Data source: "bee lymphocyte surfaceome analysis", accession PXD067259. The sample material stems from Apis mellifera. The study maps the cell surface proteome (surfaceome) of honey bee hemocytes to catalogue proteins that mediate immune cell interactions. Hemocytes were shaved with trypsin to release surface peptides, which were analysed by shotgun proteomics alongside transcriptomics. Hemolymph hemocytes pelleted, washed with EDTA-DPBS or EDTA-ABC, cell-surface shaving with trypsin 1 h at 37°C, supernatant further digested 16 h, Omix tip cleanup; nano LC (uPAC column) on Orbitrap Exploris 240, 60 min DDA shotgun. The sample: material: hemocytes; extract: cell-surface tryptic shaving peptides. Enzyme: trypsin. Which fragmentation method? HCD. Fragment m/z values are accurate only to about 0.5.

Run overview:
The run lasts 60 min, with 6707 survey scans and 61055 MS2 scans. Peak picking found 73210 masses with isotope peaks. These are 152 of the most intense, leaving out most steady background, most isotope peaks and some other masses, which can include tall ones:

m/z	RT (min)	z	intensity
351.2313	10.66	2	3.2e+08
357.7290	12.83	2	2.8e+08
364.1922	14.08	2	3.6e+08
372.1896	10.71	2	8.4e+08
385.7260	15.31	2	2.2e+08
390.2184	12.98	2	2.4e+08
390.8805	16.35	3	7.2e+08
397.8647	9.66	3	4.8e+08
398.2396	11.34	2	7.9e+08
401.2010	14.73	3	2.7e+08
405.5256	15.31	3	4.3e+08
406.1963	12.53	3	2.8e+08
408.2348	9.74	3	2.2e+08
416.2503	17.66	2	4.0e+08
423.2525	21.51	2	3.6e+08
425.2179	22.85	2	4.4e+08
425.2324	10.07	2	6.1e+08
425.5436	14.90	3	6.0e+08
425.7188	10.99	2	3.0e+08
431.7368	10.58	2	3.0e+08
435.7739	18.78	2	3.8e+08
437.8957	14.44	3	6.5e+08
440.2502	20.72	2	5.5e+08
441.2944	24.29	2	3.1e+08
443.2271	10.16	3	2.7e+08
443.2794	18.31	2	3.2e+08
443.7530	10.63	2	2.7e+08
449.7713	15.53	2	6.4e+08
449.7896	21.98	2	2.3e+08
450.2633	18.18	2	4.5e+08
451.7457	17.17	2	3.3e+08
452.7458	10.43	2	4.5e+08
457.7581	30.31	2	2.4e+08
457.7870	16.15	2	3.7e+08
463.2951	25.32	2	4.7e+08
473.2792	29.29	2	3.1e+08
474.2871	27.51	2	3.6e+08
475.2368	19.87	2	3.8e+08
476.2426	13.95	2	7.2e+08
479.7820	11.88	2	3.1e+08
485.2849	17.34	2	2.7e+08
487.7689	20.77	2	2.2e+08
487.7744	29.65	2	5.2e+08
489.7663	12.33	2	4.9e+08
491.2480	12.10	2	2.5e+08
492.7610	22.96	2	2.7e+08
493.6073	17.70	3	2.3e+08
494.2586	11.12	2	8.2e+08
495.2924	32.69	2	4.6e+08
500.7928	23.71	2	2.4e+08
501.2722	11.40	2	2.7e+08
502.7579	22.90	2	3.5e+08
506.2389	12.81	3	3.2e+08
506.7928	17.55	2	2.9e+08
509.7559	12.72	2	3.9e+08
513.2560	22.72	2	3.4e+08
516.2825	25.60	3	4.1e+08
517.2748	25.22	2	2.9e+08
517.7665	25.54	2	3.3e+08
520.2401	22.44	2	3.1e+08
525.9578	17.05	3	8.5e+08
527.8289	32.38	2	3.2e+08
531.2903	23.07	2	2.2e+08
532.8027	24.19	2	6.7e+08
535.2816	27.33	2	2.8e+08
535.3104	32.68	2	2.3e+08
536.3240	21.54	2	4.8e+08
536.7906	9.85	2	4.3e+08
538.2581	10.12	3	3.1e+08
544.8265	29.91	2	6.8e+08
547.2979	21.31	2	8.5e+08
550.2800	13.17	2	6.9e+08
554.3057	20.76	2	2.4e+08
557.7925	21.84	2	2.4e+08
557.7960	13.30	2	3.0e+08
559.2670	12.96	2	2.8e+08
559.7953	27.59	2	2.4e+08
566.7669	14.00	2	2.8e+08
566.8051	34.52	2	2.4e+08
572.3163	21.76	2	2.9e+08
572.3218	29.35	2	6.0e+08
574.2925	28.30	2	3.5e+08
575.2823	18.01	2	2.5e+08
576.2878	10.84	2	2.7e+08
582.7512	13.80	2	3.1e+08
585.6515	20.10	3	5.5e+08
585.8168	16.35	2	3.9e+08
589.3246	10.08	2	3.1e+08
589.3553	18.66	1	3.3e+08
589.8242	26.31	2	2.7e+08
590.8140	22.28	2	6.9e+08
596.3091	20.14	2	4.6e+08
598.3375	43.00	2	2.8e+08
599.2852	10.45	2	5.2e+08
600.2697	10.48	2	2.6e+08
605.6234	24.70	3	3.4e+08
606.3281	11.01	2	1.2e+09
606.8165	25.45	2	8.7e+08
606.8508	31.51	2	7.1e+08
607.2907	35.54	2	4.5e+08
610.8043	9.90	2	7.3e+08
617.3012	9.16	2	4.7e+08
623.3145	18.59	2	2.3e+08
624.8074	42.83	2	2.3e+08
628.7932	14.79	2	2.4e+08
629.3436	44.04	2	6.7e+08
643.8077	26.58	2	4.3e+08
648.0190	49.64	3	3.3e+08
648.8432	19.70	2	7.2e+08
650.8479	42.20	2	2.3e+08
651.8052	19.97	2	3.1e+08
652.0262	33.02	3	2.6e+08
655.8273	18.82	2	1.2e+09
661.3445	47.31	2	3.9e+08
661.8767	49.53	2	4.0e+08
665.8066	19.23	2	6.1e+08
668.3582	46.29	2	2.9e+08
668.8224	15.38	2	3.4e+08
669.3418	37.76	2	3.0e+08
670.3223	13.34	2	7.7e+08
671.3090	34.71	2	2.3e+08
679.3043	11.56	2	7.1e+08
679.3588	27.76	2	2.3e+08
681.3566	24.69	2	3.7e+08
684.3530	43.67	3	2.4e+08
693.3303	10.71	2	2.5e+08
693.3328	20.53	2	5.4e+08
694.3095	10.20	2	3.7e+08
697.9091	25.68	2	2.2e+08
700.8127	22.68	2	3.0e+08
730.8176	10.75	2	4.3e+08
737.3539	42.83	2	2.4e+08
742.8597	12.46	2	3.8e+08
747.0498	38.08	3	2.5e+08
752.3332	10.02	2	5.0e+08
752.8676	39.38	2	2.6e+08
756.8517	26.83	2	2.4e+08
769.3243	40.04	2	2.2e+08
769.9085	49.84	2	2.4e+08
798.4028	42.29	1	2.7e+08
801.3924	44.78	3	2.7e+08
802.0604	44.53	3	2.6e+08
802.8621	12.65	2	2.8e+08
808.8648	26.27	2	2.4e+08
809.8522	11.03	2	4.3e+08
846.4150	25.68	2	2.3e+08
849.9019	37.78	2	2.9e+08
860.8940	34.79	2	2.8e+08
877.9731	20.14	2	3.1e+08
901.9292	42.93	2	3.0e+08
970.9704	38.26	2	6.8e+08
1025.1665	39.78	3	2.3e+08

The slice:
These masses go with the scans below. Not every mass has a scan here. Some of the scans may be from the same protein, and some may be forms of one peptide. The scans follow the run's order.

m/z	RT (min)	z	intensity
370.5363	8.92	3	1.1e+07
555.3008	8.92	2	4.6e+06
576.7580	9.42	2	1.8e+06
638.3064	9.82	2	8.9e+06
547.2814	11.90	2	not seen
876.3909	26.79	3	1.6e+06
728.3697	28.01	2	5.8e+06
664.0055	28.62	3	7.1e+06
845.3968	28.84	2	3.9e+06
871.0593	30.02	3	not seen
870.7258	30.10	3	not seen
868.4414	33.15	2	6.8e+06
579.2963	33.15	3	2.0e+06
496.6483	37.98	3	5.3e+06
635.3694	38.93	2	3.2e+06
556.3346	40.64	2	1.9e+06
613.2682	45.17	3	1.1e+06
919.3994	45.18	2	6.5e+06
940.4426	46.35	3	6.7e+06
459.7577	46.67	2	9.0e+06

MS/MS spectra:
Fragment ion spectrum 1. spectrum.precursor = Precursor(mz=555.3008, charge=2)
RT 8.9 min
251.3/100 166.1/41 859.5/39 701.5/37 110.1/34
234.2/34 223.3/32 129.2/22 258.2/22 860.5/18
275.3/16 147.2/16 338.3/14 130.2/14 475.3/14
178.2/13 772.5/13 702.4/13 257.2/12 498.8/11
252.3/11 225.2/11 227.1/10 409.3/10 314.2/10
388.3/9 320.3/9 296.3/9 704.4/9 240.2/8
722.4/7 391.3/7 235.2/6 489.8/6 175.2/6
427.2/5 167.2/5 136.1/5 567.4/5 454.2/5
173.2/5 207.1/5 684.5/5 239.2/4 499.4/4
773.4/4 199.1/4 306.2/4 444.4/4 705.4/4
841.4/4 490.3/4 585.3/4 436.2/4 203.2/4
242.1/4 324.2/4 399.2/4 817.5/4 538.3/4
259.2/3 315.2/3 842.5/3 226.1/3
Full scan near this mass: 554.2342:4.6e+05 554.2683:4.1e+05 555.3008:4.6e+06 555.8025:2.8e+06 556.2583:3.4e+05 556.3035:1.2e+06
Possible sequences:
1) LHSAPESLQK: almost certain, 99%
Peak identities:
147.2	y1
275.3	y2
388.3	y3
475.3	y4
701.5	y6
772.5	y7
859.5	y8
498.8	y9 2+
251.3	b2
338.3	b3
409.3	b4
722.4	b7
129.2	y1-H2O
257.2	y2-H2O
258.2	y2-NH3
684.5	y6-NH3
841.4	y8-H2O
320.3	b3-H2O
391.3	b4-H2O
704.4	b7-H2O
817.5	b8-H2O
223.3	a2
110.1	imm. H
702.4	y6 isotope
705.4	b7-H2O isotope
773.4	y7 isotope
860.5	y8 isotope

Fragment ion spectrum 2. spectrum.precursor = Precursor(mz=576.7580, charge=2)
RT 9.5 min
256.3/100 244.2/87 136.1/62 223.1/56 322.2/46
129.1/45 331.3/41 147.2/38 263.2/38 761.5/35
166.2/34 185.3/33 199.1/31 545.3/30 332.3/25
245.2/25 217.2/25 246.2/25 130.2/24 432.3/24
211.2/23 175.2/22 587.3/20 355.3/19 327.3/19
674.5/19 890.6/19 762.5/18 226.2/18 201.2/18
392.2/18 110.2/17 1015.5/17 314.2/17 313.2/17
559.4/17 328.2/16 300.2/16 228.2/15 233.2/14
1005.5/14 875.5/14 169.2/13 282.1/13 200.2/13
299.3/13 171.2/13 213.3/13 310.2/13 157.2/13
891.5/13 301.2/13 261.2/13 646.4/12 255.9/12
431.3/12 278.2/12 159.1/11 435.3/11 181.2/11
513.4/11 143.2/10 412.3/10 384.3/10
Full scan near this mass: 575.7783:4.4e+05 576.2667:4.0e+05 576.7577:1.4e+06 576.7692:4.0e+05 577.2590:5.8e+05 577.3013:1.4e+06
Possible sequences:
1) M(+15.99)DESELTSPK: almost certain, 99%
Peak identities:
147.2	y1
244.2	y2
331.3	y3
432.3	y4
545.3	y5
674.5	y6
761.5	y7
890.6	y8
1005.5	y9
263.2	b2
392.2	b3
129.1	y1-H2O
226.2	y2-H2O
313.2	y3-H2O
314.2	y3-NH3
762.5	y7 isotope
891.5	y8 isotope

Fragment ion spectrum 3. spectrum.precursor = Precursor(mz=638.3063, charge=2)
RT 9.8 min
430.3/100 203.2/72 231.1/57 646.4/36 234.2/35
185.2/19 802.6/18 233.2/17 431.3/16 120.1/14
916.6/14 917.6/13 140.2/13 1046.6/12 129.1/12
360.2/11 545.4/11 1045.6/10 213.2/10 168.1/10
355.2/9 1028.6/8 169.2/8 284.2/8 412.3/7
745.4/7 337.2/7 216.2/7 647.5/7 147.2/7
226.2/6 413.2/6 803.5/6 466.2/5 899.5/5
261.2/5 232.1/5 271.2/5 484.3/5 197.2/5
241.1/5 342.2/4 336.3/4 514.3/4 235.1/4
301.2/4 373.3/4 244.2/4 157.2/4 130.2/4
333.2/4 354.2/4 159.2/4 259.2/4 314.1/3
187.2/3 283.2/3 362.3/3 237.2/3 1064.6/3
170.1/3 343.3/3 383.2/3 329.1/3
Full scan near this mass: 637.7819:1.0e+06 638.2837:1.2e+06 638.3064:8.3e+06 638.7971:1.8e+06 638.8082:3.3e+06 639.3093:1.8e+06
Possible sequences:
1) TEENGVTDPVSK: almost certain, 99%
Peak identities:
147.2	y1
234.2	y2
333.2	y3
430.3	y4
545.4	y5
646.4	y6
745.4	y7
373.3	y7 2+
802.6	y8
916.6	y9
1045.6	y10
231.1	b2
360.2	b3
129.1	y1-H2O
216.2	y2-H2O
412.3	y4-H2O
899.5	y9-NH3
1028.6	y10-NH3
213.2	b2-H2O
342.2	b3-H2O
514.3	b5-NH3
203.2	a2
431.3	y4 isotope
647.5	y6 isotope
803.5	y8 isotope

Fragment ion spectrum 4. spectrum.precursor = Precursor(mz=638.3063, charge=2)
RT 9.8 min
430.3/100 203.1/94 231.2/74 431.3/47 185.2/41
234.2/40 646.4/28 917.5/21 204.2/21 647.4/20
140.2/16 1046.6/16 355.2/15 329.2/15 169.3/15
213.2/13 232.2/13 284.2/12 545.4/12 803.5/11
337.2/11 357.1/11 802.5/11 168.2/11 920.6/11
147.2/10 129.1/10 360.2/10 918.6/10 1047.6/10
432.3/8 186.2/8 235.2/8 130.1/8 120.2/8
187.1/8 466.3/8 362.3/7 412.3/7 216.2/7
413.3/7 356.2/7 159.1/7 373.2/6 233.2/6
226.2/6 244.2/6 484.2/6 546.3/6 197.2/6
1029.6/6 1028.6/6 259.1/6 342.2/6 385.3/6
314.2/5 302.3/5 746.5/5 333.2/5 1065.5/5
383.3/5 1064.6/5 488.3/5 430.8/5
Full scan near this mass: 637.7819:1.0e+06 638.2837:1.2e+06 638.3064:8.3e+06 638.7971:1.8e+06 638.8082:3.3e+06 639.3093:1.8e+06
Same precursor as scan 3 and at about the same time. The peaks in common include that scan's y1, y2, y3, y4, y5, y6, y7 2+ and y8.
Possible sequences:
1) TEENGVTDPVSK: almost certain, 99%
Peak identities:
147.2	y1
234.2	y2
333.2	y3
430.3	y4
545.4	y5
646.4	y6
373.2	y7 2+
802.5	y8
231.2	b2
360.2	b3
129.1	y1-H2O
216.2	y2-H2O
412.3	y4-H2O
1028.6	y10-NH3
213.2	b2-H2O
342.2	b3-H2O
203.1	a2

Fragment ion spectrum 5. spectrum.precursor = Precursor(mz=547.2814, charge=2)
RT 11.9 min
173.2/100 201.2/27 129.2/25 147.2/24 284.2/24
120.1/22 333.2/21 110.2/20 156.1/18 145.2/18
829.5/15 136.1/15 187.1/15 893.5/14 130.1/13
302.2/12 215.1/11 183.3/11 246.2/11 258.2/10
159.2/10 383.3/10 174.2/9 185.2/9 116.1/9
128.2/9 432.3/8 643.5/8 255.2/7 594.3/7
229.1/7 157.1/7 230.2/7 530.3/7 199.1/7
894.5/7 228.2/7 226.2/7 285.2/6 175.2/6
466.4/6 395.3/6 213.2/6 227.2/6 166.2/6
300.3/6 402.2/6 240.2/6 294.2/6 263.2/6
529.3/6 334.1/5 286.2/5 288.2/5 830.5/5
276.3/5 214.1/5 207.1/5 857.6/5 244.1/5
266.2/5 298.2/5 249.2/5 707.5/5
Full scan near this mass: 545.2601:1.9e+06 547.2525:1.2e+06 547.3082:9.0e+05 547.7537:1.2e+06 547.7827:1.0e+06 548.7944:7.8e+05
Possible sequences:
1) SLGEIQATM(+15.99)K: almost certain, 98%
Peak identities:
147.2	y1
294.2	y2
395.3	y3
466.4	y4
594.3	y5
707.5	y6
893.5	y8
201.2	b2
258.2	b3
129.2	y1-H2O
276.3	y2-H2O
183.3	b2-H2O
240.2	b3-H2O
173.2	a2
894.5	y8 isotope

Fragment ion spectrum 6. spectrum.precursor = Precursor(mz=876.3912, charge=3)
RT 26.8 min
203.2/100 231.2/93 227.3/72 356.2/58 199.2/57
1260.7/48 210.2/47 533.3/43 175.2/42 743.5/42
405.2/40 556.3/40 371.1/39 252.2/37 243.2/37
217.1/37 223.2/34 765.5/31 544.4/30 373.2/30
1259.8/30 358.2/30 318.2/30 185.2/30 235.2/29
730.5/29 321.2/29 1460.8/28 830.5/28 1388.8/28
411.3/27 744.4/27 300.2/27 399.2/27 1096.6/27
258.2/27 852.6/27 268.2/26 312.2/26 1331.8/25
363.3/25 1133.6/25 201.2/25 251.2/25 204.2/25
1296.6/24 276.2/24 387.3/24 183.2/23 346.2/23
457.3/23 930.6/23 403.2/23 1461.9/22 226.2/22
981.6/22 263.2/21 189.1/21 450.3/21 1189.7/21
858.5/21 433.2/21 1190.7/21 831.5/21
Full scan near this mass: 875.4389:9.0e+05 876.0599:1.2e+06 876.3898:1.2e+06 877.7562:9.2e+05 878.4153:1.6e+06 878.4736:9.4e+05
Possible sequences:
1) TESEADESM(+15.99)AVEAATEESPIKEEK picked at isotope +1: almost certain, 99%
Peak identities:
276.2	y2
405.2	y3
533.3	y4
743.5	y6
830.5	y7
1189.7	y10
1260.7	y11
1331.8	y12
1460.8	y13
544.4	y15 3+
231.2	b2
318.2	b3
258.2	y2-H2O
387.3	y3-H2O
300.2	b3-H2O
203.2	a2 or y3 2+
1461.9	y13 isotope

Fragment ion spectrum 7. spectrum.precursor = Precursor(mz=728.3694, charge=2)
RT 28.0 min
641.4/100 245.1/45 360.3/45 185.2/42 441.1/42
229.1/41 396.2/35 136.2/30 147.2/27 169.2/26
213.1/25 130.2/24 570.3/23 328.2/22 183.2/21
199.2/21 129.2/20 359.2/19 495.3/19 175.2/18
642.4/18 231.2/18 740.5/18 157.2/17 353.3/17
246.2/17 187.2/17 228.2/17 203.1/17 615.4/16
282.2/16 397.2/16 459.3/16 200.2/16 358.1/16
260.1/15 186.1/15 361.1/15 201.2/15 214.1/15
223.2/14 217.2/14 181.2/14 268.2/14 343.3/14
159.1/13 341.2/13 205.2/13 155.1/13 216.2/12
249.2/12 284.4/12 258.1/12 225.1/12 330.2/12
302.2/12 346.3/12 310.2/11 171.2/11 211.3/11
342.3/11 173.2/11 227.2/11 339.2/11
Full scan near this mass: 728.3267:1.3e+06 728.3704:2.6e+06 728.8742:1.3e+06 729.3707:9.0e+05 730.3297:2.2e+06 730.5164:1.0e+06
Possible sequences:
1) (+42.01)-ADETEQVPAINVK: almost certain, 99%
Peak identities:
147.2	y1
246.2	y2
360.3	y3
641.4	y6
740.5	y7
229.1	b2
358.1	b3
459.3	b4
228.2	y2-H2O
343.3	y3-NH3
441.1	b4-H2O
570.3	b5-H2O
330.2	a3
361.1	y3 isotope
642.4	y6 isotope

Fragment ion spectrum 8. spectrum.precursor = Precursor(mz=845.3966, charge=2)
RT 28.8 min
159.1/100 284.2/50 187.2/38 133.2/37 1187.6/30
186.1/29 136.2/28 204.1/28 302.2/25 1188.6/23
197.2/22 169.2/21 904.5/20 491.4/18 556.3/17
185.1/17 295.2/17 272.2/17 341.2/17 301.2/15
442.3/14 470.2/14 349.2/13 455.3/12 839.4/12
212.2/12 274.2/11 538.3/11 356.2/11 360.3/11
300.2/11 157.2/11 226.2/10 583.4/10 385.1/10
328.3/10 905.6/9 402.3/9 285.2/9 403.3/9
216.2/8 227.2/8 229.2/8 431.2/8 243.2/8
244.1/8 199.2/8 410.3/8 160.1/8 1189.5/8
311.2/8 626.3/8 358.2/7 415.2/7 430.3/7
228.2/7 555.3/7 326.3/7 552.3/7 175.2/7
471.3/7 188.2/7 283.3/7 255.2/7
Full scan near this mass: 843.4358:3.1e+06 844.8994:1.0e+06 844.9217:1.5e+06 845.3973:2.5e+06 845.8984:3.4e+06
Possible sequences:
1) YGKPNENTPADWLAN: highly likely, 85%
2) other: less likely, 15%
Peak identities:
133.2	y1
204.1	y2
349.2	b3
402.3	b7 2+
904.5	b8
1187.6	b11
186.1	y2-H2O
187.2	y2-NH3
300.2	y3-NH3
159.1	imm. W
905.6	b8 isotope
1188.6	b11 isotope

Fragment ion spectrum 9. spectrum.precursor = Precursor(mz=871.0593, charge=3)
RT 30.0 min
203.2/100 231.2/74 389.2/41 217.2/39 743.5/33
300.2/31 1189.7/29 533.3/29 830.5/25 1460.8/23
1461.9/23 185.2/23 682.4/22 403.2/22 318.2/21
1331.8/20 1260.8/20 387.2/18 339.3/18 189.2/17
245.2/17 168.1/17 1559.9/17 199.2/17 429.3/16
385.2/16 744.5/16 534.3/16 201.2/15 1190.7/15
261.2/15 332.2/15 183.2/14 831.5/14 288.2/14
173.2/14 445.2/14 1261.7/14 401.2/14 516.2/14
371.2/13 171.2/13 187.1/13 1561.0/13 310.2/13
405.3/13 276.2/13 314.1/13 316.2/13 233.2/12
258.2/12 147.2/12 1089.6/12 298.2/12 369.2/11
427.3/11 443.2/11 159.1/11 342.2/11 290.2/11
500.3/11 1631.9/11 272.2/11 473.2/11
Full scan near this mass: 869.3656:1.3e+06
Possible sequences:
1) TESEADESMAVEAATEESPIKEEK picked at isotope +1: almost certain, 99%
Peak identities:
147.2	y1
276.2	y2
405.3	y3
533.3	y4
743.5	y6
830.5	y7
1189.7	y10
1260.8	y11
1331.8	y12
1460.8	y13
1559.9	y14
231.2	b2
318.2	b3
258.2	y2-H2O
387.2	y3-H2O
300.2	b3-H2O
429.3	b4-H2O
500.3	b5-H2O
203.2	a2
290.2	a3
744.5	y6 isotope
831.5	y7 isotope
1261.7	y11 isotope
1461.9	y13 isotope
1561.0	y14 isotope

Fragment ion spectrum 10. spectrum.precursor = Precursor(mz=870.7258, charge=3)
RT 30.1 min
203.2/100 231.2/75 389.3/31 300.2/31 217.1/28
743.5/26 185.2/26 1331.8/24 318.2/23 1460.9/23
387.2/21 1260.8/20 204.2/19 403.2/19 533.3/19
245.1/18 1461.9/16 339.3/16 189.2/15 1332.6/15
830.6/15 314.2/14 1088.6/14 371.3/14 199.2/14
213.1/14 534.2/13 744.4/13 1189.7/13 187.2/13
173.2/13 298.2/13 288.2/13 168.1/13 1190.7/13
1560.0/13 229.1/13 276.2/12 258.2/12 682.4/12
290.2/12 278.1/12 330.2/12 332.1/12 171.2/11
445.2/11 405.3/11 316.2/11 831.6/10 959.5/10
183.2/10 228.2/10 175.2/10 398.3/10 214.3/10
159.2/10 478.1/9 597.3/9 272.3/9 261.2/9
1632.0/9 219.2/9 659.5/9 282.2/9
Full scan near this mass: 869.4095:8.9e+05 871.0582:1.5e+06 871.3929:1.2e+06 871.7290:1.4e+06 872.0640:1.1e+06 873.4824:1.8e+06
Possible sequences:
1) TESEADESMAVEAATEESPIKEEK: almost certain, 99%
Peak identities:
276.2	y2
405.3	y3
533.3	y4
743.5	y6
830.6	y7
959.5	y8
1088.6	y9
1189.7	y10
1260.8	y11
1331.8	y12
1460.9	y13
1560.0	y14
231.2	b2
318.2	b3
258.2	y2-H2O
387.2	y3-H2O
213.1	b2-H2O
300.2	b3-H2O
203.2	a2
290.2	a3
744.4	y6 isotope
1461.9	y13 isotope

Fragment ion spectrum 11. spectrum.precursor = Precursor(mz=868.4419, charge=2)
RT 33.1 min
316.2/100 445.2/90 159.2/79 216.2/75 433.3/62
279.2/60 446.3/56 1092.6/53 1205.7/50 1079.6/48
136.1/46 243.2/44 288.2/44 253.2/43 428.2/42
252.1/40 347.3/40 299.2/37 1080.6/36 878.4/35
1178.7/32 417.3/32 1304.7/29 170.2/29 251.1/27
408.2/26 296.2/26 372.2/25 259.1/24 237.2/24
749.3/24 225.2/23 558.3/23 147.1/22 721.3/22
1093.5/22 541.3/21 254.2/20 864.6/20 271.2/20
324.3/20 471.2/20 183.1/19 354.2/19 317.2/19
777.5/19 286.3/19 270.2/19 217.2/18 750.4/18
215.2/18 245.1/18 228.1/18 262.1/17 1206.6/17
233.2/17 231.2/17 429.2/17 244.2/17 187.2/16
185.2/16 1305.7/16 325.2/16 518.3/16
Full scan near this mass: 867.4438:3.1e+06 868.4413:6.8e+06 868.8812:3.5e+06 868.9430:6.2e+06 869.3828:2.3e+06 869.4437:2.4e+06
Possible sequences:
1) WEELVSQSTTEVSIK: almost certain, 99%
Peak identities:
147.1	y1
347.3	y3
777.5	y7
864.6	y8
1079.6	y10
1178.7	y11
316.2	b2
445.2	b3
558.3	b4
243.2	y2-NH3
288.2	a2
417.3	a3
1080.6	y10 isotope

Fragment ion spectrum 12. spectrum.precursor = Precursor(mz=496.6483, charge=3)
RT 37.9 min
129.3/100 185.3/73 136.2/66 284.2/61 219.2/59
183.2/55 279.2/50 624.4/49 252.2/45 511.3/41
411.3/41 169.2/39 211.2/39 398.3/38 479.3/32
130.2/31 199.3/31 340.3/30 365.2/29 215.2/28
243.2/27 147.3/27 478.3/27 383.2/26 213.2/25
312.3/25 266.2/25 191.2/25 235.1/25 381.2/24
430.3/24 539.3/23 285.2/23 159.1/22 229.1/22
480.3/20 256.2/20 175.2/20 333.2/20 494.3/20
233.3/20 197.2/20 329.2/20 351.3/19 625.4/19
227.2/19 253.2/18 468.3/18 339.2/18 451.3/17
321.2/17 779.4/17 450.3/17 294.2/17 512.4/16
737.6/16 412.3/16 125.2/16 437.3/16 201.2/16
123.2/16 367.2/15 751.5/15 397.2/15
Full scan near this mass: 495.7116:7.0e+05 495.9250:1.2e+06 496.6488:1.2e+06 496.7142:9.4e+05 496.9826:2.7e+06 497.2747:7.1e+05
Possible sequences:
1) VIKPLEALLINHK: almost certain, 99%
Peak identities:
147.3	y1
284.2	y2
398.3	y3
511.3	y4
256.2	y4 2+
624.4	y5
737.6	y6
213.2	b2
751.5	b7
266.2	y2-H2O
381.2	y3-NH3
494.3	y4-NH3
185.3	a2
512.4	y4 isotope
625.4	y5 isotope

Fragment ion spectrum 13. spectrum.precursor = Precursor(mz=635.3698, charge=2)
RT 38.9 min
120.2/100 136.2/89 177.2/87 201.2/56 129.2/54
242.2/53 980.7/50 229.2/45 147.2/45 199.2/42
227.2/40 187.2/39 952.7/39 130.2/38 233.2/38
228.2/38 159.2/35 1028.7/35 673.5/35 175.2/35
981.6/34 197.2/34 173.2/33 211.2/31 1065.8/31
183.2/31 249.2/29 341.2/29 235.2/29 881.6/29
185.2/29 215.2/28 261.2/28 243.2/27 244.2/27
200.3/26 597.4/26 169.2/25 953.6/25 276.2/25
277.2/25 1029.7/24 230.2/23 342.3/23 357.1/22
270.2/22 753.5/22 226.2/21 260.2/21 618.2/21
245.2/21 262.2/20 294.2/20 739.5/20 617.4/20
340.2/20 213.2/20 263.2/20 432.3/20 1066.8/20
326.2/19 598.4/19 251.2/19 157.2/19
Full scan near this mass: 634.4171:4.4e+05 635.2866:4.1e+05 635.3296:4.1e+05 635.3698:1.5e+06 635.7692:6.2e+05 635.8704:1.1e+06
Possible sequences:
1) GALFQRPPLISA: almost certain, 99%
Peak identities:
177.2	y2
597.4	y6
753.5	y7
881.6	y8
1028.7	y9
129.2	b2
242.2	b3
673.5	b6
980.7	b9
120.2	imm. F
981.6	b9 isotope
1029.7	y9 isotope

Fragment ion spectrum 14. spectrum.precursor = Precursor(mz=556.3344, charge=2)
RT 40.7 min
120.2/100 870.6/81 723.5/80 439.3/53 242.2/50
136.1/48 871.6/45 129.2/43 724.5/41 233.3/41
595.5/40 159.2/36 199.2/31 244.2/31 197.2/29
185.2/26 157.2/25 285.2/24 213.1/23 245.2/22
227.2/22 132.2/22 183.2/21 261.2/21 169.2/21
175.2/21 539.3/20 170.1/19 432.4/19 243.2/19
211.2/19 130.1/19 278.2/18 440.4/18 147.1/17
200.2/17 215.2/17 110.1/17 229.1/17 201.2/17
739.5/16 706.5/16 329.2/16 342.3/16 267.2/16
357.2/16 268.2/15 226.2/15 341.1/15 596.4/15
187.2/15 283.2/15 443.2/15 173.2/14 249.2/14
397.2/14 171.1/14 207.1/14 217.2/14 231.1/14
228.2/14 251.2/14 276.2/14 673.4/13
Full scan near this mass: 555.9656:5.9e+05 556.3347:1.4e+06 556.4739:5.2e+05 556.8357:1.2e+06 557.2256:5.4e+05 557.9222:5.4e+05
Relative to scan 13, the neutral mass is about 158.07 Da lighter. Shared peaks include that scan's b2, b3 and b6. Moved by the same mass: that scan's y6 to 439.3 (y4 here), y7 to 595.5 (y5 here), y8 to 723.5 (y6 here), y9 to 870.6 (y7 here).
Possible sequences:
1) GALFQRPPLI: almost certain, 99%
Peak identities:
132.2	y1
342.3	y3
439.3	y4
595.5	y5
723.5	y6
870.6	y7
129.2	b2
242.2	b3
673.4	b6
706.5	y6-NH3
120.2	imm. F
440.4	y4 isotope
596.4	y5 isotope
724.5	y6 isotope
871.6	y7 isotope

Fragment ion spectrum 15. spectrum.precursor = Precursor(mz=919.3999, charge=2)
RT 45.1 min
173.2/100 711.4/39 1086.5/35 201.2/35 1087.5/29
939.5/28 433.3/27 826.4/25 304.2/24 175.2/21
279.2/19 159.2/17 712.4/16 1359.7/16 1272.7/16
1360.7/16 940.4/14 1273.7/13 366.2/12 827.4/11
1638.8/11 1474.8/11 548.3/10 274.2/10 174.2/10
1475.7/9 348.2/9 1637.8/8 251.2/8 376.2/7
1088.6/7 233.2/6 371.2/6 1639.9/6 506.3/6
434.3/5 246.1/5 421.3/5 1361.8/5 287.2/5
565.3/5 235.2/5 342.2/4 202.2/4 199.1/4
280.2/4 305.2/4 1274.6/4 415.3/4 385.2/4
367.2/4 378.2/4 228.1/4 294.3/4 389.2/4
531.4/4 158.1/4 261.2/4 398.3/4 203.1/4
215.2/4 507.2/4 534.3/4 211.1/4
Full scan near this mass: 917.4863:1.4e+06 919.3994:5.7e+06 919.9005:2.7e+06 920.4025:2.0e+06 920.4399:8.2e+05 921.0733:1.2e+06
Possible sequences:
1) TVYDSWFLDYDEER: almost certain, 99%
Peak identities:
175.2	y1
304.2	y2
433.3	y3
711.4	y5
826.4	y6
939.5	y7
1086.5	y8
1272.7	y9
1359.7	y10
1474.8	y11
1637.8	y12
201.2	b2
158.1	y1-NH3
287.2	y2-NH3
415.3	y3-H2O
531.4	y4-NH3
173.2	a2
548.3	y4 or b5-H2O
159.2	imm. W
434.3	y3 isotope
712.4	y5 isotope
827.4	y6 isotope
940.4	y7 isotope
1087.5	y8 isotope
1273.7	y9 isotope
1360.7	y10 isotope
1475.7	y11 isotope

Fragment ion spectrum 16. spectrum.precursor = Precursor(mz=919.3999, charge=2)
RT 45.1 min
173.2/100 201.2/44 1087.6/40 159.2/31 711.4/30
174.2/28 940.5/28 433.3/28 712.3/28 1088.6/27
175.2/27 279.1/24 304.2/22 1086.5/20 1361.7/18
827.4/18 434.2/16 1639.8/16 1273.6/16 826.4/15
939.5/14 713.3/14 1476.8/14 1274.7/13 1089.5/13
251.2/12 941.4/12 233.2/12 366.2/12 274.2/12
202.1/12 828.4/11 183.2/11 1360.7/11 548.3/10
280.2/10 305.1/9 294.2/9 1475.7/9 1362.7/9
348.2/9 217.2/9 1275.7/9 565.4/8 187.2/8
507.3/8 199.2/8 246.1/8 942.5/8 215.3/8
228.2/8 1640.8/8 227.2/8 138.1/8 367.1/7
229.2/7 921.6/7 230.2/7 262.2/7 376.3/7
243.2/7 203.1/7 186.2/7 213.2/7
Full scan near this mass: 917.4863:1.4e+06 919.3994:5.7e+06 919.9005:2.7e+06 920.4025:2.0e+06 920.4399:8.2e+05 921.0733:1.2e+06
The same precursor as scan 15 and at about the same time. Recurring here: scan 15's b2, y1, y2, y3, y5, y6, y7 and y8.
Possible sequences:
1) TVYDSWFLDYDEER: almost certain, 99%
Peak identities:
175.2	y1
304.2	y2
433.3	y3
711.4	y5
826.4	y6
939.5	y7
1086.5	y8
201.2	b2
921.6	y7-H2O
183.2	b2-H2O
173.2	a2
548.3	y4 or b5-H2O
159.2	imm. W

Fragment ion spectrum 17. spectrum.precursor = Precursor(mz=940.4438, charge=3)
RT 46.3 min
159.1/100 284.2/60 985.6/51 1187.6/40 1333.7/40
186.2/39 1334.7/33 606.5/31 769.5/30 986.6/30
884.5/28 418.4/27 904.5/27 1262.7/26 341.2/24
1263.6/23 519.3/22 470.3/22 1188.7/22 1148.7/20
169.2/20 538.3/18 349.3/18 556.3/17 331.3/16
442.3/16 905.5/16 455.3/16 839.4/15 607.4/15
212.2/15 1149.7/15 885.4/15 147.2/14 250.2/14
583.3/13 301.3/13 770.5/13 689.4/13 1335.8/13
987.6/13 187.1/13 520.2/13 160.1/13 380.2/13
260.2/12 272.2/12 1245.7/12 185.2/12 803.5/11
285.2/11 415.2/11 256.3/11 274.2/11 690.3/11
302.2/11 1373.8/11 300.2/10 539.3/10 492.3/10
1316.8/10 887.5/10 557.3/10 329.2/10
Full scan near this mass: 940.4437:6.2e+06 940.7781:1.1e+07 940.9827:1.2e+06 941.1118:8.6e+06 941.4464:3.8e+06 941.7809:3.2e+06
Relative to scan 8, the neutral mass is about 1129.53 Da heavier. Shared peaks include that scan's b3 and b8. Moved by the same mass: that scan's y1 to 1262.7 (y11 here), y2 to 1333.7 (y12 here).
Possible sequences:
1) YGKPNENTPADWLANYTDYSTSAIK: almost certain, 99%
Peak identities:
147.2	y1
331.3	y3
418.4	y4
519.3	y5
606.5	y6
769.5	y7
884.5	y8
985.6	y9
1148.7	y10
1262.7	y11
1333.7	y12
349.3	b3
689.4	b6
803.5	b7
904.5	b8
1373.8	b12
887.5	b8-NH3
260.2	y2 or y5 2+
1187.6	b11 or y21 2+
159.1	imm. W
607.4	y6 isotope
770.5	y7 isotope
885.4	y8 isotope
905.5	b8 isotope
986.6	y9 isotope
1149.7	y10 isotope
1263.6	y11 isotope
1334.7	y12 isotope

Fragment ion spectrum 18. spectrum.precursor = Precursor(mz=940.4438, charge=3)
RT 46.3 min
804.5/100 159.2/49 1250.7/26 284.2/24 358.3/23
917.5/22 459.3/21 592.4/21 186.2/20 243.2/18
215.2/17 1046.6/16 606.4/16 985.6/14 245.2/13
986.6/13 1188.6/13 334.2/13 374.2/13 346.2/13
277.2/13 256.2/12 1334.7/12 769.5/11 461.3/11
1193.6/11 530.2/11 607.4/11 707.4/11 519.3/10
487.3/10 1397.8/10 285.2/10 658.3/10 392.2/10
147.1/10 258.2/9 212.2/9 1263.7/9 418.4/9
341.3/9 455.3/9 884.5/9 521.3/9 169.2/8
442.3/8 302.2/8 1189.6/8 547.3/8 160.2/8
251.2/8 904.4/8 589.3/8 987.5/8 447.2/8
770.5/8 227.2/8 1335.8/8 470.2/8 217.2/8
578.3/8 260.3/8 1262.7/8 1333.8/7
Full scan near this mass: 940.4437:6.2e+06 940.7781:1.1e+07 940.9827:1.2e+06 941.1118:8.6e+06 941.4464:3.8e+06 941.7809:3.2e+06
The same precursor as scan 17 and at about the same time. Shared peaks include scan 17's y4, y5, y6, y7, y8, y9, y11 and y12.
Possible sequences:
1) YGKPNENTPADWLANYTDYSTSAIK: highly likely, 90%
Peak identities:
147.1	y1
418.4	y4
519.3	y5
606.4	y6
769.5	y7
884.5	y8
985.6	y9
1262.7	y11
1333.8	y12
904.4	b8
243.2	y2-NH3
589.3	y6-NH3
159.2	imm. W

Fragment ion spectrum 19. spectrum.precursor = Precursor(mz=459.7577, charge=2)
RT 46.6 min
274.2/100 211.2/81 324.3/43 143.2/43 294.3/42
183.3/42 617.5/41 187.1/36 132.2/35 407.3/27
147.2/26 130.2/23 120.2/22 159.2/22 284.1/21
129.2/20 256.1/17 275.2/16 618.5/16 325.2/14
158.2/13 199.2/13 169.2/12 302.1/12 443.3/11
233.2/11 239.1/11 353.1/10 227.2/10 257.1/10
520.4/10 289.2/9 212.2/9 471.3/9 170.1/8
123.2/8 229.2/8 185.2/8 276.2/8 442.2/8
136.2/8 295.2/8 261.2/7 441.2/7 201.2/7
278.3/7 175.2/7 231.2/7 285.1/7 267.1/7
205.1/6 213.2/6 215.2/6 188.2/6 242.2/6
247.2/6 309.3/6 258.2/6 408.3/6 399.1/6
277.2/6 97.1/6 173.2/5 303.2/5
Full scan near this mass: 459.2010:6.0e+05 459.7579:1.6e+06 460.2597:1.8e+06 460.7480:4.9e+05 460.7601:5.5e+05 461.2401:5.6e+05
Possible sequences:
1) DWPLLFK: almost certain, 98%
Peak identities:
147.2	y1
294.3	y2
407.3	y3
520.4	y4
617.5	y5
309.3	y5 2+
302.1	b2
399.1	b3
129.2	y1-H2O
284.1	b2-H2O
274.2	a2
120.2	imm. F
159.2	imm. W
408.3	y3 isotope
618.5	y5 isotope

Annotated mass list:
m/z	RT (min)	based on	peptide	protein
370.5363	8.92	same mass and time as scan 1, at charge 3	LHSAPESLQK	H/ACA ribonucleoprotein complex subunit 4 (A0A7M7H2M4)
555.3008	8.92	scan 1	LHSAPESLQK	H/ACA ribonucleoprotein complex subunit 4 (A0A7M7H2M4)
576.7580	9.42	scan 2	M(+15.99)DESELTSPK	H/ACA ribonucleoprotein complex subunit 4 (A0A7M7H2M4)
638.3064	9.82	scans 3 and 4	TEENGVTDPVSK	H/ACA ribonucleoprotein complex subunit 4 (A0A7M7H2M4)
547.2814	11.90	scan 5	SLGEIQATM(+15.99)K	H/ACA ribonucleoprotein complex subunit 4 (A0A7M7H2M4)
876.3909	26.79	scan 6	TESEADESM(+15.99)AVEAATEESPIKEEK picked at isotope +1	H/ACA ribonucleoprotein complex subunit 4 (A0A7M7H2M4)
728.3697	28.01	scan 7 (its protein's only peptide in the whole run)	(+42.01)-ADETEQVPAINVK	U6 snRNA-associated Sm-like protein LSm3 (A0A7M7G2B7) (rests on one peptide)
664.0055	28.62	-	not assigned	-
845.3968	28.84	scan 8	YGKPNENTPADWLAN	H/ACA ribonucleoprotein complex subunit 4 (A0A7M7H2M4)
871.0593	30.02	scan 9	TESEADESMAVEAATEESPIKEEK picked at isotope +1	H/ACA ribonucleoprotein complex subunit 4 (A0A7M7H2M4)
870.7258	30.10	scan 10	TESEADESMAVEAATEESPIKEEK	H/ACA ribonucleoprotein complex subunit 4 (A0A7M7H2M4)
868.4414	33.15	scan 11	WEELVSQSTTEVSIK	H/ACA ribonucleoprotein complex subunit 4 (A0A7M7H2M4)
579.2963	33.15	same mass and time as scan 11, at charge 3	WEELVSQSTTEVSIK	H/ACA ribonucleoprotein complex subunit 4 (A0A7M7H2M4)
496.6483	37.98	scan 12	VIKPLEALLINHK	H/ACA ribonucleoprotein complex subunit 4 (A0A7M7H2M4)
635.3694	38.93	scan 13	GALFQRPPLISA	H/ACA ribonucleoprotein complex subunit 4 (A0A7M7H2M4)
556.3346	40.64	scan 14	GALFQRPPLI	H/ACA ribonucleoprotein complex subunit 4 (A0A7M7H2M4)
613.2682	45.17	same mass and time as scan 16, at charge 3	TVYDSWFLDYDEER	H/ACA ribonucleoprotein complex subunit 4 (A0A7M7H2M4)
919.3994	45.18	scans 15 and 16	TVYDSWFLDYDEER	H/ACA ribonucleoprotein complex subunit 4 (A0A7M7H2M4)
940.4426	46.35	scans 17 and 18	YGKPNENTPADWLANYTDYSTSAIK	H/ACA ribonucleoprotein complex subunit 4 (A0A7M7H2M4)
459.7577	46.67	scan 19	DWPLLFK	H/ACA ribonucleoprotein complex subunit 4 (A0A7M7H2M4)

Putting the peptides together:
- Scans 1, 2, 3, 4, 5, 6, 8, 9, 10, 11, 12, 13, 14, 15, 16, 17, 18 and 19: 13 peptides of H/ACA ribonucleoprotein complex subunit 4 (LOC413805, A0A7M7H2M4). These scans cover residues 15-24, 40-46, 148-157, 167-178, 187-200, 274-286, 390-426, 430-444, 448-457 and 475-498 of its 517 residues.